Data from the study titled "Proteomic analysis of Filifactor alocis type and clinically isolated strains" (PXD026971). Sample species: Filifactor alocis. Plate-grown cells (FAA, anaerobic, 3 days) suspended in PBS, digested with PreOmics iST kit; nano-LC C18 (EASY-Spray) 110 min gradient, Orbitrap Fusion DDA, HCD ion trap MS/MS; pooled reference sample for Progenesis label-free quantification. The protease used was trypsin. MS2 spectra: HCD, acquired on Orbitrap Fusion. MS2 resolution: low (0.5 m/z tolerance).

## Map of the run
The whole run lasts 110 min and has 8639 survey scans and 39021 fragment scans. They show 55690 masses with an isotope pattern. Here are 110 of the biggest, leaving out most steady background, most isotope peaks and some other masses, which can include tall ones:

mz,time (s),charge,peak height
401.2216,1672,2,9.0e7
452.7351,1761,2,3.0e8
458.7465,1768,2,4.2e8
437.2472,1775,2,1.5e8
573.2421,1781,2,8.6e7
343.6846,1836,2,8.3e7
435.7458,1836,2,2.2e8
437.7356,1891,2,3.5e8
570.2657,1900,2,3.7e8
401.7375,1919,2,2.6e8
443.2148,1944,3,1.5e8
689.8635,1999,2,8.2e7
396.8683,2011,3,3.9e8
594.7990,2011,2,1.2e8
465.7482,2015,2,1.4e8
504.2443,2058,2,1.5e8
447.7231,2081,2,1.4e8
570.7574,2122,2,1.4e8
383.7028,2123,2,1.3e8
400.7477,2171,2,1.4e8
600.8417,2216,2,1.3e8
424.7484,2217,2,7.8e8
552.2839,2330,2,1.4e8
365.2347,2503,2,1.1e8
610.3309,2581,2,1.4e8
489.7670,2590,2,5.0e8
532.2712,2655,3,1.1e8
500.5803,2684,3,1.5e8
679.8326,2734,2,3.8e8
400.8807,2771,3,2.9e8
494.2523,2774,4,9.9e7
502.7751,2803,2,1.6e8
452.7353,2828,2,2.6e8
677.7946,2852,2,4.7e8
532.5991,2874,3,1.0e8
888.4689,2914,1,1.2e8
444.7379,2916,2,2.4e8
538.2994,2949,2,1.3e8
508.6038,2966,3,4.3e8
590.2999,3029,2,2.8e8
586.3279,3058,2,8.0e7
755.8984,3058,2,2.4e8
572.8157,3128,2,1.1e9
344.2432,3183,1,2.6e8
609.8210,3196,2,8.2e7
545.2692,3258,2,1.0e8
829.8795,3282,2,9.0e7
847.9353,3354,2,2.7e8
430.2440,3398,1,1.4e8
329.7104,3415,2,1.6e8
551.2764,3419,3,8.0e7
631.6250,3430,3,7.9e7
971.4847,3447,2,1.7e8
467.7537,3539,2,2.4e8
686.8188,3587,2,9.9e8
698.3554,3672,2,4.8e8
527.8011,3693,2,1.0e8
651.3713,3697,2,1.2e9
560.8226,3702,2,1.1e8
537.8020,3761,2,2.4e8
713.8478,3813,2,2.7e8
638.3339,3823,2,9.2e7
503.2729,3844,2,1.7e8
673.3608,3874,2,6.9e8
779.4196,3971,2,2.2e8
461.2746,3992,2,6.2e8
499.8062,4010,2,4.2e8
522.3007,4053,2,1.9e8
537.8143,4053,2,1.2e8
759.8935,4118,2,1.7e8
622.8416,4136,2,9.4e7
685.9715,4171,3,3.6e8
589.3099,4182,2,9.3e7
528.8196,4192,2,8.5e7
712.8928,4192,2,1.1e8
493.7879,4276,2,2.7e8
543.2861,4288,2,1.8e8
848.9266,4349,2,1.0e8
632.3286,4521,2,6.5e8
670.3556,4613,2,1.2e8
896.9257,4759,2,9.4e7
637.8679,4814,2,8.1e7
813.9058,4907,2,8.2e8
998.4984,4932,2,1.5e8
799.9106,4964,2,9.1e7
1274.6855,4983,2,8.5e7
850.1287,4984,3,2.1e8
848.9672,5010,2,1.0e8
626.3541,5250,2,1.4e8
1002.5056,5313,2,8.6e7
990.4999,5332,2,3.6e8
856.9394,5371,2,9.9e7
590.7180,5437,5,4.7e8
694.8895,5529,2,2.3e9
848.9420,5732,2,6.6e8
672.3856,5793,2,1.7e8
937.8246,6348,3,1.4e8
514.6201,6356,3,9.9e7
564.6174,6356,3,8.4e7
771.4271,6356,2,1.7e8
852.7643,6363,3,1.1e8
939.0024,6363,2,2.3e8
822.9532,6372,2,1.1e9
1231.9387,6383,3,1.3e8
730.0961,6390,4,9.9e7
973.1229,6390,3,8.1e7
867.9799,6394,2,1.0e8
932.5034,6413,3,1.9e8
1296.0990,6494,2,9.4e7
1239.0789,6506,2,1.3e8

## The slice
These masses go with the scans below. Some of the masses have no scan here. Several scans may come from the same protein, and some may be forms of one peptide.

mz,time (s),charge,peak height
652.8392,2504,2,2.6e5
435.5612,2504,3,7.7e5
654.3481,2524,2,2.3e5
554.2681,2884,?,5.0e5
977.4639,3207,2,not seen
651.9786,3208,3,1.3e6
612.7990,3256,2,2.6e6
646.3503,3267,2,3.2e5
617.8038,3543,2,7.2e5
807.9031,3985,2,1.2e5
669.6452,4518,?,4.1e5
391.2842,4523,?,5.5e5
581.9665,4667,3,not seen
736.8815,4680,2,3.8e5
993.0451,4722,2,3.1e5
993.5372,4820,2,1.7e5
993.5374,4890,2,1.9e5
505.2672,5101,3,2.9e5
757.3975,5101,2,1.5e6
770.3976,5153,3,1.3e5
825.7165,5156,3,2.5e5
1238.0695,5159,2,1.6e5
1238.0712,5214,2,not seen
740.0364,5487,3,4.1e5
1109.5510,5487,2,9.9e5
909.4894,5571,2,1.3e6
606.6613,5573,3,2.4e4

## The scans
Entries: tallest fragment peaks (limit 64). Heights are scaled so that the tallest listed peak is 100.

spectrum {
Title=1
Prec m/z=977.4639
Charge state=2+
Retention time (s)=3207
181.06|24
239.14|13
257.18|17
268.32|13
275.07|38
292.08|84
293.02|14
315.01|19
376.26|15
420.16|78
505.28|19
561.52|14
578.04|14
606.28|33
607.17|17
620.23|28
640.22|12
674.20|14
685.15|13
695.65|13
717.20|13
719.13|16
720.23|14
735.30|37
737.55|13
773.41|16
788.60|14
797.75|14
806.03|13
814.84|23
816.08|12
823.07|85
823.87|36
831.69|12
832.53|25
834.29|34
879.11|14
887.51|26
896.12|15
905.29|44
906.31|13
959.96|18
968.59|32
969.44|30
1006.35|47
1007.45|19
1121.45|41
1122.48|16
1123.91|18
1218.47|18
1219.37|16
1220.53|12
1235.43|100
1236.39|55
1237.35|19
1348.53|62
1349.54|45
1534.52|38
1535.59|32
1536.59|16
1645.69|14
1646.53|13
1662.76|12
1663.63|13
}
What each peak is: 275.07 y2, 376.26 y3, 505.28 y4, 620.23 y5, 735.30 y6, 834.29 y7, 905.29 y8, 1006.35 y9, 1121.45 y10, 1235.43 y11, 1348.53 y12, 1534.52 y13, 1662.76 y14, 831.69 y14++, 292.08 b2, 420.16 b3, 606.28 b4, 719.13 b5, 717.20 y6-H2O, 1218.47 y11-NH3, 1645.69 y14-NH3, 968.59 parent-H2O++, 607.17 b4 iso1, 906.31 y8 iso1, 1007.45 y9 iso1, 1122.48 y10 iso1, 1236.39 y11 iso1, 1349.54 y12 iso1, 1535.59 y13 iso1, 1646.53 y14-NH3 iso1, 1663.63 y14 iso1
Ranking:
#1 YQQWLNDTAVDDETKK [secure]

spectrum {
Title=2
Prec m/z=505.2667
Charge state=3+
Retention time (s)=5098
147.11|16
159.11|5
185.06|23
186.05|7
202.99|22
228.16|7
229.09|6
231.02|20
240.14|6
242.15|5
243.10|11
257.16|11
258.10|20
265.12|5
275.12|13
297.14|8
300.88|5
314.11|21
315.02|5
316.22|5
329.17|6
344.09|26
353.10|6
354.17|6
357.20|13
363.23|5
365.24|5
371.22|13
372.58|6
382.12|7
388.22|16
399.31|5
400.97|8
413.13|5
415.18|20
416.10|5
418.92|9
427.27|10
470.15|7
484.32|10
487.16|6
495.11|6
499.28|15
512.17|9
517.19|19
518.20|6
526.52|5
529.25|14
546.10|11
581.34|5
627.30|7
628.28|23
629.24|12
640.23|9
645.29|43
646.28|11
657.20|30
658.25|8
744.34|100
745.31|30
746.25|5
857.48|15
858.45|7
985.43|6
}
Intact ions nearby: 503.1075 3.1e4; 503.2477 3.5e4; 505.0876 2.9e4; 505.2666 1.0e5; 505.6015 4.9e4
What each peak is: 147.11 y1, 275.12 y2, 388.22 y3, 517.19 y4, 645.29 y5, 744.34 y6, 372.58 y6++, 857.48 y7, 985.43 y8, 231.02 b2, 344.09 b3, 415.18 b4, 529.25 b5, 657.20 b6, 329.17 b6++, 257.16 y2-H2O, 258.10 y2-NH3, 371.22 y3-NH3, 627.30 y5-H2O, 628.28 y5-NH3, 484.32 y8-H2O++, 512.17 b5-NH3, 640.23 b6-NH3, 202.99 a2, 416.10 b4 iso1, 518.20 y4 iso1, 629.24 y5-NH3 iso1, 646.28 y5 iso1, 658.25 b6 iso1, 745.31 y6 iso1, 858.45 y7 iso1
Ranking:
#1 DDIANQIVQEIQK [secure]

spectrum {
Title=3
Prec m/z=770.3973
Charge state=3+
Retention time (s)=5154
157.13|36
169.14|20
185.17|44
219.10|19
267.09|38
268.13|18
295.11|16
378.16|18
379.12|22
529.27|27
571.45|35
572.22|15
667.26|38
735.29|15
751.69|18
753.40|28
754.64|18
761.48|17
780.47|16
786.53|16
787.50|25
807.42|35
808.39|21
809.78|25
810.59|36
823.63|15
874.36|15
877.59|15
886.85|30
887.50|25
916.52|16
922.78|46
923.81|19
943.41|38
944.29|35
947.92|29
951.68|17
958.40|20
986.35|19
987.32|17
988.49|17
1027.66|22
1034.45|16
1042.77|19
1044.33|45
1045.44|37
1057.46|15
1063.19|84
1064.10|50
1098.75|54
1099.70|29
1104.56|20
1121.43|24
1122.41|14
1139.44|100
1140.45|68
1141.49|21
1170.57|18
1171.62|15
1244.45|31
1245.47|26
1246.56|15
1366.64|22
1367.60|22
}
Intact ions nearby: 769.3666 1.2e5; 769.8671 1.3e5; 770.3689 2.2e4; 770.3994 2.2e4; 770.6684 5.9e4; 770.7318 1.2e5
What each peak is: 667.26 y5, 780.47 y6, 1139.44 y9, 823.63 y14++, 947.92 y16++, 1027.66 y17++, 1063.19 y18++, 1098.75 y19++, 185.17 b2, 735.29 b7, 1057.46 b10, 529.27 b10++, 1170.57 b11, 157.13 a2 or y1-H2O, 943.41 y7 or b9, 1366.64 y11 or b13, 1140.45 y9 iso1, 1171.62 b11 iso1
Ranking:
#1 IAAC(cam)TFAAHNIPVYLYESLR [secure]

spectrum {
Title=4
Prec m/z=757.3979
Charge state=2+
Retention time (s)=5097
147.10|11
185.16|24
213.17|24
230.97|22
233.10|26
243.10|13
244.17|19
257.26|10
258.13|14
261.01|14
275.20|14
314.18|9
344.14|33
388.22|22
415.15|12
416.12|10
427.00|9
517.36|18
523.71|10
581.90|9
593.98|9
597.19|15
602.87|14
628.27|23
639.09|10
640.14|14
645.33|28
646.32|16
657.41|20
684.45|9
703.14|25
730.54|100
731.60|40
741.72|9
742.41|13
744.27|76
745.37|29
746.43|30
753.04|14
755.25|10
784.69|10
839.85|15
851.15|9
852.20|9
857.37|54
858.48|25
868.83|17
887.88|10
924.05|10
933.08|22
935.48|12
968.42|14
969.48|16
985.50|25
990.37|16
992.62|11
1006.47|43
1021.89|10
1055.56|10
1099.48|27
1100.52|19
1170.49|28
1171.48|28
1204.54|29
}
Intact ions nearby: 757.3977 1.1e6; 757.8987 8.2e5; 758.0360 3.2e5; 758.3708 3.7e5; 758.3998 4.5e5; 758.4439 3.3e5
The same neutral mass as scan 2, in a different charge state and at about the same time. Shared peaks include that scan's y1, y2, y3, y4, y5, y6, y7 and y8.
What each peak is: 147.10 y1, 275.20 y2, 388.22 y3, 517.36 y4, 645.33 y5, 744.27 y6, 857.37 y7, 985.50 y8, 1099.48 y9, 1170.49 y10, 230.97 b2, 344.14 b3, 415.15 b4, 657.41 b6, 258.13 y2-NH3, 628.27 y5-NH3, 968.42 y8-NH3, 640.14 b6-NH3, 745.37 y6 iso1, 858.48 y7 iso1, 1100.52 y9 iso1
Ranking:
#1 DDIANQIVQEIQK [secure]

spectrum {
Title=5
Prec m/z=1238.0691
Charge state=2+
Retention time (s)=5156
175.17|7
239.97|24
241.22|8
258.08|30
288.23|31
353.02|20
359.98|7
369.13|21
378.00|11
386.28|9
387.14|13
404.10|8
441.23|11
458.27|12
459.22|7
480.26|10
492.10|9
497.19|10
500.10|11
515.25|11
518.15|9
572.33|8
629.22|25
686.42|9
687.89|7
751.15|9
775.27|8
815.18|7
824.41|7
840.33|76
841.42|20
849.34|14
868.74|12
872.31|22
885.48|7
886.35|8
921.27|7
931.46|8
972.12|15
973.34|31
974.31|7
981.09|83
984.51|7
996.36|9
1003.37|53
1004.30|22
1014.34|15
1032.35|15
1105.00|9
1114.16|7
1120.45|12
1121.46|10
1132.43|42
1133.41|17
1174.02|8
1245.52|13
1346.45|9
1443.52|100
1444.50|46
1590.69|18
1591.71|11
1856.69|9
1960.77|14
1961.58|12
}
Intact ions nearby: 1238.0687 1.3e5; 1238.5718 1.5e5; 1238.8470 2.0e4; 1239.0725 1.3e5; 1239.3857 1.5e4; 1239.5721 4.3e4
What each peak is: 175.17 y1, 288.23 y2, 629.22 y5, 840.33 y7, 1003.37 y8, 1132.43 y9, 1245.52 y10, 1346.45 y11, 1443.52 y12, 1590.69 y13, 1960.77 y17, 981.09 y17++, 1174.02 y20++, 258.08 b2, 387.14 b3, 1032.35 b9, 972.12 y17-H2O++, 239.97 b2-H2O, 369.13 b3-H2O, 497.19 b4-H2O, 1014.34 b9-H2O, 515.25 b4 or y4-NH3, 841.42 y7 iso1, 1004.30 y8 iso1, 1133.41 y9 iso1, 1444.50 y12 iso1, 1591.71 y13 iso1, 1961.58 y17 iso1
Ranking:
#1 EQEQPDGTFPTIEYPNPEDLR [secure]

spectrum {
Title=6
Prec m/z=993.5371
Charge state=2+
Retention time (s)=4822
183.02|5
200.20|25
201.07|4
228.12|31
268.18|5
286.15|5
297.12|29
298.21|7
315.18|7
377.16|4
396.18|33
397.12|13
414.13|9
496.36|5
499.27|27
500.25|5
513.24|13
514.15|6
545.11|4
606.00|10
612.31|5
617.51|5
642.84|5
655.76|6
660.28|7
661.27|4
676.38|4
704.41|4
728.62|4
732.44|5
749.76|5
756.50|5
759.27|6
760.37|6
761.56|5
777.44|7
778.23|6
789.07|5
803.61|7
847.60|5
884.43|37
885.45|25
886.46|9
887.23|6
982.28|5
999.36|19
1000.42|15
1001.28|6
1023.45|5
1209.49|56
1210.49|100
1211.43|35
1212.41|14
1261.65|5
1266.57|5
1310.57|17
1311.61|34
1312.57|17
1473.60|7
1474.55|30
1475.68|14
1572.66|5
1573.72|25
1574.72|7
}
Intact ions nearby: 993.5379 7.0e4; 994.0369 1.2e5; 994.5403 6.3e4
What each peak is: 499.27 y4, 612.31 y5, 756.50 y7, 884.43 y9, 999.36 y10, 1209.49 y12, 1310.57 y13, 655.76 y13++, 1473.60 y14, 1572.66 y15, 228.12 b2, 315.18 b3, 414.13 b4, 513.24 b5, 676.38 b6, 777.44 b7, 286.15 y2-NH3, 297.12 b3-H2O, 396.18 b4-H2O, 496.36 b5-NH3, 759.27 b7-H2O, 200.20 a2, 514.15 b5 iso1, 885.45 y9 iso1
Ranking:
#1 NISVVYTPLN(deam)GAGSIPVQR [probable]

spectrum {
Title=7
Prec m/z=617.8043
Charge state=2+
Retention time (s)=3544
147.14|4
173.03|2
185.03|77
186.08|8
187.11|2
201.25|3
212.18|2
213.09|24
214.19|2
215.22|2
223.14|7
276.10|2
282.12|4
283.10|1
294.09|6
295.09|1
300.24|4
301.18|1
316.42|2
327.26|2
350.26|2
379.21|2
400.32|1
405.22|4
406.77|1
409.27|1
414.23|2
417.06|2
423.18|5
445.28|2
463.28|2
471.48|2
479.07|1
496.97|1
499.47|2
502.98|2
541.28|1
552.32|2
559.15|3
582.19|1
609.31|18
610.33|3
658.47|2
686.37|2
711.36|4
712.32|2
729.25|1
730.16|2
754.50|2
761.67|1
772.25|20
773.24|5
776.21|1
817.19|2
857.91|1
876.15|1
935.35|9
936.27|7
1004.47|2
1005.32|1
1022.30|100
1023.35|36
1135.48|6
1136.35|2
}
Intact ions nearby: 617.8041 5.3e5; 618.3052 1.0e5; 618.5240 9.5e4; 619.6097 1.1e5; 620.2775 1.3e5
What each peak is: 147.14 y1, 294.09 y2, 423.18 y3, 772.25 y6, 935.35 y7, 1022.30 y8, 1135.48 y9, 213.09 b2, 300.24 b3, 463.28 b4, 405.22 y3-H2O, 1004.47 y8-H2O, 282.12 b3-H2O, 185.03 a2, 773.24 y6 iso1, 1023.35 y8 iso1, 1136.35 y9 iso1
Ranking:
#1 VISYYGEEFK [secure]

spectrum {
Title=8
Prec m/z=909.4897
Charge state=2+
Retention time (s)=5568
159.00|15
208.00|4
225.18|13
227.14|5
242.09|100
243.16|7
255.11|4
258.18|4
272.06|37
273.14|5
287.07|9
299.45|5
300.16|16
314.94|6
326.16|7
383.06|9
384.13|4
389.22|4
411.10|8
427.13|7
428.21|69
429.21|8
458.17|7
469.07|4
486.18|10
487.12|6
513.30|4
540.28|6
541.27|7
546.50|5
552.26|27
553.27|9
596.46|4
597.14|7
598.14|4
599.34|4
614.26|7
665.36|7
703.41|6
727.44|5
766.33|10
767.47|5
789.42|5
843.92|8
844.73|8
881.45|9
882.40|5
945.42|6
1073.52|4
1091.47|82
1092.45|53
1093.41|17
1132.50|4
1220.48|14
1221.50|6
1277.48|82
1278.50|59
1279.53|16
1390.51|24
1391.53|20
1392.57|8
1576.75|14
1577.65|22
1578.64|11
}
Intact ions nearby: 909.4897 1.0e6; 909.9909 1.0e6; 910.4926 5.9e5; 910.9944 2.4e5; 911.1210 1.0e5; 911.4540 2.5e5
What each peak is: 389.22 y3, 552.26 y4, 665.36 y5, 766.33 y6, 881.45 y7, 1091.47 y9, 546.50 y9++, 1220.48 y10, 1277.48 y11, 1390.51 y12, 1576.75 y13, 242.09 b2, 428.21 b3, 541.27 b4, 727.44 b6, 258.18 y2-H2O, 1073.52 y9-H2O, 843.92 y14-H2O++, 225.18 b2-NH3, 411.10 b3-NH3, 513.30 a4, 159.00 immonium W, 429.21 b3 iso1, 553.27 y4 iso1, 767.47 y6 iso1, 882.40 y7 iso1, 1092.45 y9 iso1, 1221.50 y10 iso1, 1278.50 y11 iso1, 1391.53 y12 iso1
Ranking:
#1 IQWIGEPIDTIYLEK [secure]

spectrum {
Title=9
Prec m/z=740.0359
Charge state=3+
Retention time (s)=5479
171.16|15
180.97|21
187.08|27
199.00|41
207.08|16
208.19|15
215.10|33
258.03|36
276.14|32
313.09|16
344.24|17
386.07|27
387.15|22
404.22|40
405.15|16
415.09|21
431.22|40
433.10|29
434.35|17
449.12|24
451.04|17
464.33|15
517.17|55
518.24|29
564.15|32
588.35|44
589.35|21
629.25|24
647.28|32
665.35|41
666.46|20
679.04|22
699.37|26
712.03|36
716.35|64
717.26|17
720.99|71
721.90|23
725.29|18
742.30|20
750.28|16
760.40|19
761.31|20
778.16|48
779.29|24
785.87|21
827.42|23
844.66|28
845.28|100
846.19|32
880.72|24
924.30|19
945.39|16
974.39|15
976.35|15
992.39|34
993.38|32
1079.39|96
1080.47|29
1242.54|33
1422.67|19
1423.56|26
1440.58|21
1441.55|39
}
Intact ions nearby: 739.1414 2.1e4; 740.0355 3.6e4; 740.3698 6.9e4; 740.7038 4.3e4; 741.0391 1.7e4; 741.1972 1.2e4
What each peak is: 276.14 y2, 404.22 y3, 517.17 y4, 588.35 y5, 716.35 y6, 845.28 y7, 992.39 y8, 1079.39 y9, 1242.54 y10, 1440.58 y12, 720.99 y12++, 215.10 b2, 449.12 b4, 665.35 b6, 778.16 b7, 976.35 b9, 386.07 y3-H2O, 699.37 y6-NH3, 827.42 y7-H2O, 974.39 y8-H2O, 1422.67 y12-H2O, 431.22 b4-H2O, 647.28 b6-H2O, 760.40 b7-H2O, 187.08 a2, 750.28 a7, 589.35 y5 iso1, 666.46 b6 iso1, 717.26 y6 iso1, 779.29 b7 iso1, 846.19 y7 iso1, 1080.47 y9 iso1
Ranking:
#1 ITSFSEIPTYSFEQALQEK [secure]

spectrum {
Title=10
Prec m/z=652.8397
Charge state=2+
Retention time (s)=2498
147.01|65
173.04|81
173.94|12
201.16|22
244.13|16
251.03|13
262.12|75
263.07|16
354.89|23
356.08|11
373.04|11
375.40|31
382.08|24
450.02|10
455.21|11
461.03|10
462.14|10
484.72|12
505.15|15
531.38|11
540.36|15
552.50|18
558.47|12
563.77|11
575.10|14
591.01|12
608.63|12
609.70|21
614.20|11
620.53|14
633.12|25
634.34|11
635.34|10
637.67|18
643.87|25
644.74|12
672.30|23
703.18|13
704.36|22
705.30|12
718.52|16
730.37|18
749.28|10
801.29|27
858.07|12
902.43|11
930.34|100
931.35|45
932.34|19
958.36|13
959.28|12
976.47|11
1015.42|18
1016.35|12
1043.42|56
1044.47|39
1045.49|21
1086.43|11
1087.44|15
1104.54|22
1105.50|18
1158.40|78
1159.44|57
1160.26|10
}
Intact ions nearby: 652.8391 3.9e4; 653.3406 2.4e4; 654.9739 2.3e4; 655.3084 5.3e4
What each peak is: 147.01 y1, 262.12 y2, 375.40 y3, 633.12 y5, 1104.54 y9, 201.16 b2, 672.30 b6, 801.29 b7, 930.34 b8, 1043.42 b9, 1158.40 b10, 1086.43 y9-H2O, 1087.44 y9-NH3, 173.04 a2, 373.04 a4, 643.87 parent-H2O++, 931.35 b8 iso1, 1044.47 b9 iso1, 1105.50 y9 iso1, 1159.44 b10 iso1
Ranking:
#1 SLSLRDEEIDK [secure]

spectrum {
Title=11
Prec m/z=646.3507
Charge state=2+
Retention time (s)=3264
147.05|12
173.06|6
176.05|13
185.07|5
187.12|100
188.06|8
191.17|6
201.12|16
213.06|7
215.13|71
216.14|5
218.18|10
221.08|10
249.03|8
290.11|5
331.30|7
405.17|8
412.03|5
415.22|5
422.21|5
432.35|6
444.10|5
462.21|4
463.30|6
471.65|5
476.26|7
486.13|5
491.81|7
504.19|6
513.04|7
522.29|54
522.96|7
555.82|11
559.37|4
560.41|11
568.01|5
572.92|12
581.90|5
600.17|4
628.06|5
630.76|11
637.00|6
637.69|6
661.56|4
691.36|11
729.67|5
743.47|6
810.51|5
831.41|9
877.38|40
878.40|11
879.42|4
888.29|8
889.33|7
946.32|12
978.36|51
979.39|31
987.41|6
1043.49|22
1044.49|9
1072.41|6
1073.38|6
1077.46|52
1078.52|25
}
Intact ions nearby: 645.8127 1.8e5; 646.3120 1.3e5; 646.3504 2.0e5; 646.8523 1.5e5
What each peak is: 147.05 y1, 218.18 y2, 331.30 y3, 432.35 y4, 560.41 y6, 691.36 y7, 877.38 y9, 978.36 y10, 1077.46 y11, 215.13 b2, 201.12 y2-NH3, 187.12 a2, 878.40 y9 iso1, 979.39 y10 iso1, 1078.52 y11 iso1
Ranking:
#1 TIVTGEMGATIAK [secure]

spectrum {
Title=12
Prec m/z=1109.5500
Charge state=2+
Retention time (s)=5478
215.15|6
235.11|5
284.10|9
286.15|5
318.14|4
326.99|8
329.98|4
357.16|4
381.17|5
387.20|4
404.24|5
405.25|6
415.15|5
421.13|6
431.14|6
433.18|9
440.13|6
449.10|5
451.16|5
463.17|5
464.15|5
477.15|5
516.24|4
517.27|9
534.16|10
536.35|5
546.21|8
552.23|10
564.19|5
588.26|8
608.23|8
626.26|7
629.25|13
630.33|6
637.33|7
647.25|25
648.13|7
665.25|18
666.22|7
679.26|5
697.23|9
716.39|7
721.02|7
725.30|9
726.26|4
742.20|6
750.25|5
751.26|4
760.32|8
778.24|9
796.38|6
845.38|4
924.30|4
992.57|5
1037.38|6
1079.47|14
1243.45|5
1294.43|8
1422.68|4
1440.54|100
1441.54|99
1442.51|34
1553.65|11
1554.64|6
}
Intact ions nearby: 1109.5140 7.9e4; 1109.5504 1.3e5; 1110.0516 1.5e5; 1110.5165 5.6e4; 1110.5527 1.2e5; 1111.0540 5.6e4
Same neutral mass as scan 9, at another charge and at about the same time. Shared peaks include scan 9's y4, y5, y6, y7, y8, y9, y12 and y12++.
What each peak is: 404.24 y3, 517.27 y4, 588.26 y5, 716.39 y6, 845.38 y7, 992.57 y8, 1079.47 y9, 1440.54 y12, 721.02 y12++, 1553.65 y13, 215.15 b2, 449.10 b4, 536.35 b5, 665.25 b6, 778.24 b7, 387.20 y3-NH3, 1422.68 y12-H2O, 284.10 b3-H2O, 431.14 b4-H2O, 647.25 b6-H2O, 760.32 b7-H2O, 421.13 a4, 637.33 a6, 750.25 a7, 648.13 b6-H2O iso1, 666.22 b6 iso1, 1441.54 y12 iso1, 1554.64 y13 iso1
Ranking:
#1 ITSFSEIPTYSFEQALQEK [secure]

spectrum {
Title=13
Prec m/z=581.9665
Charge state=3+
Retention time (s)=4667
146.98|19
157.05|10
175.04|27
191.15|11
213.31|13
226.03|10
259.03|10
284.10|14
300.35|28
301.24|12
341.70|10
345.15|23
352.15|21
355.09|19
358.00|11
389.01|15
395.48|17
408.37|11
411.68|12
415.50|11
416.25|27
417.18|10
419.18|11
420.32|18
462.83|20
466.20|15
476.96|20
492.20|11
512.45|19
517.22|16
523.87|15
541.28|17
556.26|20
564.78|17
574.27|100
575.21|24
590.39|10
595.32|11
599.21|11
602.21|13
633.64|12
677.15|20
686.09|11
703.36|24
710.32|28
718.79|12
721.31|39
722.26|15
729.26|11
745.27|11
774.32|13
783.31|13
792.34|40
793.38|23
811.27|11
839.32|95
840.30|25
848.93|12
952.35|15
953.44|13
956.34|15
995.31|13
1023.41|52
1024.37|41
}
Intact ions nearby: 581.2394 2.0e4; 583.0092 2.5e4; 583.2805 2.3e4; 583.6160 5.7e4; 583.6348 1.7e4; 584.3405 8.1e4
What each peak is: 175.04 y1, 345.15 y3, 416.25 y4, 517.22 y5, 574.27 y6, 721.31 y7, 792.34 y8, 419.18 b3, 710.32 b5, 839.32 b6, 420.32 b6++, 952.35 b7, 476.96 b7++, 1023.41 b8, 512.45 b8++, 729.26 b13++, 157.05 y1-H2O, 556.26 y6-H2O, 811.27 a6, 417.18 y4 iso1, 575.21 y6 iso1, 722.26 y7 iso1, 793.38 y8 iso1, 840.30 b6 iso1, 1024.37 b8 iso1
Ranking:
#1 DRFYQELAFGTAGLR [secure]

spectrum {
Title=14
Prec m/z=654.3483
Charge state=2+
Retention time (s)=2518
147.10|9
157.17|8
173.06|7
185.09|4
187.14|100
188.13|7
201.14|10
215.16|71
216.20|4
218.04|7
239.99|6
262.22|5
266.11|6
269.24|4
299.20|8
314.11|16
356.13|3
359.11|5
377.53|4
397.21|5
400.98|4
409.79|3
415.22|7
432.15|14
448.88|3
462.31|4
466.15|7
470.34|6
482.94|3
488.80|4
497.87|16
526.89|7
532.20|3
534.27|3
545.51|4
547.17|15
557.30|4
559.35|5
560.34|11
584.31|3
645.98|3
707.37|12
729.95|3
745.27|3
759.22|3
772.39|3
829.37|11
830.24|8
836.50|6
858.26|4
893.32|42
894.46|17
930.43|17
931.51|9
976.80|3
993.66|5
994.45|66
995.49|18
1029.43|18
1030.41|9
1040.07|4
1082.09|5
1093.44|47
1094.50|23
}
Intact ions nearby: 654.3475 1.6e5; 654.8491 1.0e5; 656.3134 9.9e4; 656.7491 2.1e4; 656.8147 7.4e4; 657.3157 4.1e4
Against scan 11, the neutral mass is about 16.00 Da heavier. Recurring here: that scan's b2, y1, y2, y4 and y6. Moved by the same mass: that scan's y7 to 707.37, y9 to 893.32, y10 to 994.45, y11 to 1093.44.
What each peak is: 147.10 y1, 218.04 y2, 432.15 y4, 560.34 y6, 707.37 y7, 836.50 y8, 893.32 y9, 994.45 y10, 497.87 y10++, 1093.44 y11, 547.17 y11++, 215.16 b2, 314.11 b3, 201.14 y2-NH3, 397.21 b4-H2O, 858.26 b9-H2O, 187.14 a2, 894.46 y9 iso1, 995.49 y10 iso1, 1094.50 y11 iso1
Ranking:
#1 TIVTGEM(ox)GATIAK [secure]

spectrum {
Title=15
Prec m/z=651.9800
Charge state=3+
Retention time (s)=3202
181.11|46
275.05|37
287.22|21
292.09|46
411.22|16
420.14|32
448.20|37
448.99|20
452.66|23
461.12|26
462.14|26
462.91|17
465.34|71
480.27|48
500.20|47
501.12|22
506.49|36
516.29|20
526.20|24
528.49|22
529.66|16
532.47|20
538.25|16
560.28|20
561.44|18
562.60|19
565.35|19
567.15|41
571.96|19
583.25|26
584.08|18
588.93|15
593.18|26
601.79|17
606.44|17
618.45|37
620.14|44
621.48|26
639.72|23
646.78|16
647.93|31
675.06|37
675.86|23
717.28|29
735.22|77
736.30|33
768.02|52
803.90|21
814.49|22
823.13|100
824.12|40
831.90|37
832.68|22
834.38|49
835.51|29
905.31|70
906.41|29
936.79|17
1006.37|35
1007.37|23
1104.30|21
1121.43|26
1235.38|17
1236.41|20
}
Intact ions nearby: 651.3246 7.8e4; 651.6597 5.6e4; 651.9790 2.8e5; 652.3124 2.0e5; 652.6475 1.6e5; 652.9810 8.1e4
The same neutral mass as scan 1, in a different charge state and at about the same time. The peaks in common include scan 1's y5, y6, y7, y8, y9, y10, y11 and y14++.
What each peak is: 275.05 y2, 620.14 y5, 735.22 y6, 834.38 y7, 905.31 y8, 1006.37 y9, 1121.43 y10, 1235.38 y11, 618.45 y11++, 675.06 y12++, 768.02 y13++, 831.90 y14++, 292.09 b2, 420.14 b3, 717.28 y6-H2O, 516.29 b8-H2O++, 736.30 y6 iso1, 835.51 y7 iso1, 906.41 y8 iso1, 1007.37 y9 iso1
Ranking:
#1 YQQWLNDTAVDDETKK [secure]

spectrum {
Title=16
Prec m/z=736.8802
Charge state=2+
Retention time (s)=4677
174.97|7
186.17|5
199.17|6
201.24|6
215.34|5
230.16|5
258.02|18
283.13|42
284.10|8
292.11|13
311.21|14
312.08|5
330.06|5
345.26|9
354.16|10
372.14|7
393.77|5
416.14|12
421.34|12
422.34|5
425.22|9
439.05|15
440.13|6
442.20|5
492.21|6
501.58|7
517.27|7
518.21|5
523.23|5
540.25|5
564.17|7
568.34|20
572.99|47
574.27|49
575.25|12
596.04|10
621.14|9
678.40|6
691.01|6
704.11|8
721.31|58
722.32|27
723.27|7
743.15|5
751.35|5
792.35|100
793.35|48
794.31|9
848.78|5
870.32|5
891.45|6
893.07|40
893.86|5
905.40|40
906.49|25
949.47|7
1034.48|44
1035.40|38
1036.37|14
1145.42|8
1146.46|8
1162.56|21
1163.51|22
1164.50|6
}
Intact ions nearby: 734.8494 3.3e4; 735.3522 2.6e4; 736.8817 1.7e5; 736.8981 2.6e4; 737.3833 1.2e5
Relative to scan 13, the neutral mass is about 271.13 Da lighter. Shared peaks include that scan's y1, y3, y4, y5, y6, y7 and y8. Shifted by that mass: scan 13's b5 to 439.05 (b3 here), b6 to 568.34 (b4 here).
What each peak is: 174.97 y1, 345.26 y3, 416.14 y4, 517.27 y5, 574.27 y6, 721.31 y7, 792.35 y8, 905.40 y9, 1034.48 y10, 1162.56 y11, 311.21 b2, 439.05 b3, 568.34 b4, 283.13 a2, 540.25 a4, 440.13 b3 iso1, 575.25 y6 iso1, 722.32 y7 iso1, 793.35 y8 iso1, 906.49 y9 iso1
Ranking:
#1 FYQELAFGTAGLR [secure]

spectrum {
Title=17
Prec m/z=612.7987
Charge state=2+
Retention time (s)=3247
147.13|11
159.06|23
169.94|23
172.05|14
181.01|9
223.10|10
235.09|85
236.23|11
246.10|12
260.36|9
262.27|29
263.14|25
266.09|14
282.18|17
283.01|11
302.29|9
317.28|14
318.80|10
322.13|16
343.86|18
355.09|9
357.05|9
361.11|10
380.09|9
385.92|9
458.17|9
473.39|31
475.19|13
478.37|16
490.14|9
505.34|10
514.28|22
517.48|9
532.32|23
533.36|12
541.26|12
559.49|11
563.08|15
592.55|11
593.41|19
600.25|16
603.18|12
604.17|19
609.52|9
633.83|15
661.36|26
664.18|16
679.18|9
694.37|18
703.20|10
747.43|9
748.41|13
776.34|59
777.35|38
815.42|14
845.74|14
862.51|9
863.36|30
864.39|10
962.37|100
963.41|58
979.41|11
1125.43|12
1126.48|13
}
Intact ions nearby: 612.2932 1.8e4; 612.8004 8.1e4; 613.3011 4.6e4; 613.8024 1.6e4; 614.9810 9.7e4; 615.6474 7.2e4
What each peak is: 147.13 y1, 475.19 y4, 532.32 y5, 661.36 y6, 776.34 y7, 962.37 y8, 1125.43 y9, 263.14 b2, 514.28 y5-H2O, 235.09 a2, 159.06 immonium W, 777.35 y7 iso1, 963.41 y8 iso1
Ranking:
#1 VYWDEGSQIK [secure]

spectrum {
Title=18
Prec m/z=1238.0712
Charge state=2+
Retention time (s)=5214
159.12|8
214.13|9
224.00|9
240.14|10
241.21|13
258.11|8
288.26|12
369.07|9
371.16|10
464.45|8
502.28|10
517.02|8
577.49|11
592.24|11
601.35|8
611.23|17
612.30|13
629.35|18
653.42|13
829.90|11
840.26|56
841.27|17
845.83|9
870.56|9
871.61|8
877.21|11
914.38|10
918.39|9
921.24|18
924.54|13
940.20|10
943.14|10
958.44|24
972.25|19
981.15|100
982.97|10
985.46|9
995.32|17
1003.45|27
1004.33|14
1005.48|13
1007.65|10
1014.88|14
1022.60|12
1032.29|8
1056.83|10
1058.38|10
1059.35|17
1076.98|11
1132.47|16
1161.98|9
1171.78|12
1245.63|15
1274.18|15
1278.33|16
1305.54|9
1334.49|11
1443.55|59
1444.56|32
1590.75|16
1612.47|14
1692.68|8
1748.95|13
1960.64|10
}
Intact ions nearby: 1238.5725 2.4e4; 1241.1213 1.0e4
The same precursor as scan 5. The peaks in common include that scan's y5, y7, y8, y9, y10, y12, y13 and y17++.
What each peak is: 288.26 y2, 629.35 y5, 840.26 y7, 1003.45 y8, 1132.47 y9, 1245.63 y10, 1443.55 y12, 1590.75 y13, 1748.95 y15, 981.15 y17++, 258.11 b2, 1032.29 b9, 611.23 y5-H2O, 985.46 y8-H2O, 240.14 b2-H2O, 369.07 b3-H2O, 841.27 y7 iso1, 1004.33 y8 iso1, 1444.56 y12 iso1
Ranking:
#1 EQEQPDGTFPTIEYPNPEDLR [secure]

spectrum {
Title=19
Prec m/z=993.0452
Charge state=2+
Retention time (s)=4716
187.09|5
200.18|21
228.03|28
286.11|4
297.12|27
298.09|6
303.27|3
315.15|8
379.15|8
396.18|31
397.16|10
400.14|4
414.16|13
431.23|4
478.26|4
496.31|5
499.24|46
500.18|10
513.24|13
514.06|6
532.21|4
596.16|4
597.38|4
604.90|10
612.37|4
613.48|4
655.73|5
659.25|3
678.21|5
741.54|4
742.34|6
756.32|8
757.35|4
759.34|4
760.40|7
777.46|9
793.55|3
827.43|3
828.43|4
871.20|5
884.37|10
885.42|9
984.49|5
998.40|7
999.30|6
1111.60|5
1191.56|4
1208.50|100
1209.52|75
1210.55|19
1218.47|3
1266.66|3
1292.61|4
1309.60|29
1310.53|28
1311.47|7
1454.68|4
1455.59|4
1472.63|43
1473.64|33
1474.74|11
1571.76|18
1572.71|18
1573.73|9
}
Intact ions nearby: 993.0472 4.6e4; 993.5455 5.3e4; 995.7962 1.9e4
Relative to scan 6, the neutral mass is about 0.98 Da lighter. Shared peaks include that scan's b2, b3, b4, b5, y4, y5, y7 and y9.
What each peak is: 303.27 y2, 499.24 y4, 612.37 y5, 756.32 y7, 827.43 y8, 884.37 y9, 998.40 y10, 1111.60 y11, 1208.50 y12, 604.90 y12++, 1309.60 y13, 1472.63 y14, 1571.76 y15, 228.03 b2, 315.15 b3, 414.16 b4, 513.24 b5, 286.11 y2-NH3, 1191.56 y12-NH3, 1292.61 y13-NH3, 1454.68 y14-H2O, 1455.59 y14-NH3, 297.12 b3-H2O, 396.18 b4-H2O, 496.31 b5-NH3, 659.25 b6-NH3, 759.34 b7-H2O, 760.40 b7-NH3, 200.18 a2, 777.46 b7 or y15-H2O++, 500.18 y4 iso1, 757.35 y7 iso1, 1209.52 y12 iso1, 1310.53 y13 iso1, 1473.64 y14 iso1, 1572.71 y15 iso1
Ranking:
#1 NISVVYTPLNGAGSIPVQR [secure]

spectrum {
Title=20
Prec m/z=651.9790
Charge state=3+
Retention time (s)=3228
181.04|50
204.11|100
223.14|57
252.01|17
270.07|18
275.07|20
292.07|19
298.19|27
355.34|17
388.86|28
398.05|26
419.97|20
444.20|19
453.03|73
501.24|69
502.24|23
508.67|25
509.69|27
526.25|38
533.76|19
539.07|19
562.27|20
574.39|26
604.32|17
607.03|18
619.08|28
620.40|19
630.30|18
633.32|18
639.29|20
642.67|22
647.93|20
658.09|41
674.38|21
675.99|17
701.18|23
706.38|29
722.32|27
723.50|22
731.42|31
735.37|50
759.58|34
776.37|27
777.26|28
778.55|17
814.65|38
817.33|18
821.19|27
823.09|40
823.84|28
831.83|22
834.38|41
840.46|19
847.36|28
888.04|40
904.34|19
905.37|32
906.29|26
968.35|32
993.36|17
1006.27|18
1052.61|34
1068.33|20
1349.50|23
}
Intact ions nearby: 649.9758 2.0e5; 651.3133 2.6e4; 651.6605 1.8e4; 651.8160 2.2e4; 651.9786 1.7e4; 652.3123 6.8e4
The same neutral mass as scan 1, in a different charge state and at about the same time. The peaks in common include that scan's b2, b3, y5, y6, y7 and y8.
What each peak is: 620.40 y5, 735.37 y6, 834.38 y7, 905.37 y8, 453.03 y8++, 292.07 b2, 419.97 b3, 840.46 b14++, 904.34 b15++, 817.33 y7-NH3, 275.07 y2 or b2-NH3
Ranking:
#1 YQQWLNDTAVDDETKK [secure]

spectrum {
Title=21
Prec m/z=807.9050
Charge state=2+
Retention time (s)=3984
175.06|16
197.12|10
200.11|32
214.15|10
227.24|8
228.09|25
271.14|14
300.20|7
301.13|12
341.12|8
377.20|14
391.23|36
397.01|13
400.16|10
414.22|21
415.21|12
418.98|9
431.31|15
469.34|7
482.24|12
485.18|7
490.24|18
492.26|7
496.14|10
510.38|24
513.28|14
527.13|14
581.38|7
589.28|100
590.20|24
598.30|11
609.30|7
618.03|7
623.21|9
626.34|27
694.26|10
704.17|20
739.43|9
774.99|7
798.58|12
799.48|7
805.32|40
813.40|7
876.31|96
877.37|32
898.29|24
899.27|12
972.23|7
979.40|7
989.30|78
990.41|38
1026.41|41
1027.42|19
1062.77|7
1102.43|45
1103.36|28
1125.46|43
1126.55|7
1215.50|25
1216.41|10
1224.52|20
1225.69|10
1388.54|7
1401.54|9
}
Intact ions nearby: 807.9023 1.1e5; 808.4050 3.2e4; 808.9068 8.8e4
What each peak is: 175.06 y1, 377.20 y3, 492.26 y4, 589.28 y5, 704.17 y6, 805.32 y7, 876.31 y8, 989.30 y9, 1102.43 y10, 1215.50 y11, 1401.54 y13, 214.15 b2, 271.14 b3, 400.16 b4, 513.28 b5, 626.34 b6, 739.43 b7, 1026.41 b10, 972.23 y9-NH3, 197.12 b2-NH3, 496.14 b5-NH3, 609.30 b6-NH3, 485.18 a5, 598.30 a6, 590.20 y5 iso1, 877.37 y8 iso1, 990.41 y9 iso1, 1027.42 b10 iso1, 1103.36 y10 iso1, 1216.41 y11 iso1
Ranking:
#1 VNGELLIATDPDSDR [secure]

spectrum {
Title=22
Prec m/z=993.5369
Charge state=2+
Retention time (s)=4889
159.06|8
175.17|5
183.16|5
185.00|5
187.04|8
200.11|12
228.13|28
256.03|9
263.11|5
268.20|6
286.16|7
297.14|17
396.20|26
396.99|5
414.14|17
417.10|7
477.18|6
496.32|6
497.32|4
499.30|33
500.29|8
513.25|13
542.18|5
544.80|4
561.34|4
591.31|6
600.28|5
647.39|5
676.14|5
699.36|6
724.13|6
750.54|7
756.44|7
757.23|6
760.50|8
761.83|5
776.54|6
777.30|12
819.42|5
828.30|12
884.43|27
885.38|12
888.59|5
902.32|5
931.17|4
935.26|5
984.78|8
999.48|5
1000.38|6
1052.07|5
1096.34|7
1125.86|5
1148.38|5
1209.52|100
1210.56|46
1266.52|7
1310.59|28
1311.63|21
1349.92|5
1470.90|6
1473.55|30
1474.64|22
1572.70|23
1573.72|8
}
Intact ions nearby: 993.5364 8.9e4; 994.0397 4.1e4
Same precursor as scan 6. The peaks in common include that scan's y4, y7, y9, y10, y12, y13, y14 and y15.
What each peak is: 175.17 y1, 499.30 y4, 699.36 y6, 756.44 y7, 884.43 y9, 999.48 y10, 1209.52 y12, 1310.59 y13, 1473.55 y14, 1572.70 y15, 228.13 b2, 414.14 b4, 513.25 b5, 676.14 b6, 777.30 b7, 297.14 b3-H2O, 396.20 b4-H2O, 496.32 b5-NH3, 200.11 a2, 885.38 y9 iso1, 1210.56 y12 iso1, 1311.63 y13 iso1, 1474.64 y14 iso1, 1573.72 y15 iso1
Ranking:
#1 NISVVYTPLN(deam)GAGSIPVQR [probable]

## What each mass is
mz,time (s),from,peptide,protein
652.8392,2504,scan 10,SLSLRDEEIDK,Phosphoglucomutase (D6GQB6)
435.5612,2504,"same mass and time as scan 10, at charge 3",SLSLRDEEIDK,Phosphoglucomutase (D6GQB6)
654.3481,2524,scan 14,TIVTGEM(ox)GATIAK,Phosphoglucomutase (D6GQB6)
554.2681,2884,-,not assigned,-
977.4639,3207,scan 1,YQQWLNDTAVDDETKK,Phosphoglucomutase (D6GQB6)
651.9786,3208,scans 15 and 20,YQQWLNDTAVDDETKK,Phosphoglucomutase (D6GQB6)
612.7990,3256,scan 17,VYWDEGSQIK,Phosphoglucomutase (D6GQB6)
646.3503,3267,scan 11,TIVTGEMGATIAK,Phosphoglucomutase (D6GQB6)
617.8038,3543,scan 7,VISYYGEEFK,Phosphoglucomutase (D6GQB6)
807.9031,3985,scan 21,VNGELLIATDPDSDR,Phosphoglucomutase (D6GQB6)
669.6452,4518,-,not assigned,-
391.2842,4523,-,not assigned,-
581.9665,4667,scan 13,DRFYQELAFGTAGLR,Phosphoglucomutase (D6GQB6)
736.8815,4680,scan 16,FYQELAFGTAGLR,Phosphoglucomutase (D6GQB6)
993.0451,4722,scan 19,NISVVYTPLNGAGSIPVQR,Phosphoglucomutase (D6GQB6)
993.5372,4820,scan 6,NISVVYTPLN(deam)GAGSIPVQR,Phosphoglucomutase (D6GQB6)
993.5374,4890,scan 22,NISVVYTPLN(deam)GAGSIPVQR,Phosphoglucomutase (D6GQB6)
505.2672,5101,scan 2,DDIANQIVQEIQK,Phosphoglucomutase (D6GQB6)
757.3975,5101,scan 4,DDIANQIVQEIQK,Phosphoglucomutase (D6GQB6)
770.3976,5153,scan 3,IAAC(cam)TFAAHNIPVYLYESLR,Phosphoglucomutase (D6GQB6)
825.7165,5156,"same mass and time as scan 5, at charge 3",EQEQPDGTFPTIEYPNPEDLR,Phosphoglucomutase (D6GQB6)
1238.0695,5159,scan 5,EQEQPDGTFPTIEYPNPEDLR,Phosphoglucomutase (D6GQB6)
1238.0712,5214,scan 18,EQEQPDGTFPTIEYPNPEDLR,Phosphoglucomutase (D6GQB6)
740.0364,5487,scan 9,ITSFSEIPTYSFEQALQEK,Phosphoglucomutase (D6GQB6)
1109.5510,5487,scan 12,ITSFSEIPTYSFEQALQEK,Phosphoglucomutase (D6GQB6)
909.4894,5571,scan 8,IQWIGEPIDTIYLEK,Phosphoglucomutase (D6GQB6)
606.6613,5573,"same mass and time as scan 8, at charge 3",IQWIGEPIDTIYLEK,Phosphoglucomutase (D6GQB6)

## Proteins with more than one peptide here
- Scans 1, 2, 3, 4, 5, 6, 7, 8, 9, 10, 11, 12, 13, 14, 15, 16, 17, 18, 19, 20, 21 and 22: 14 peptides of Phosphoglucomutase (HMPREF0389_00891, D6GQB6). These scans cover residues 7-22, 36-50, 75-84, 104-123, 157-198, 200-214, 217-246, 261-281, 293-307 and 353-365 of its 572 residues.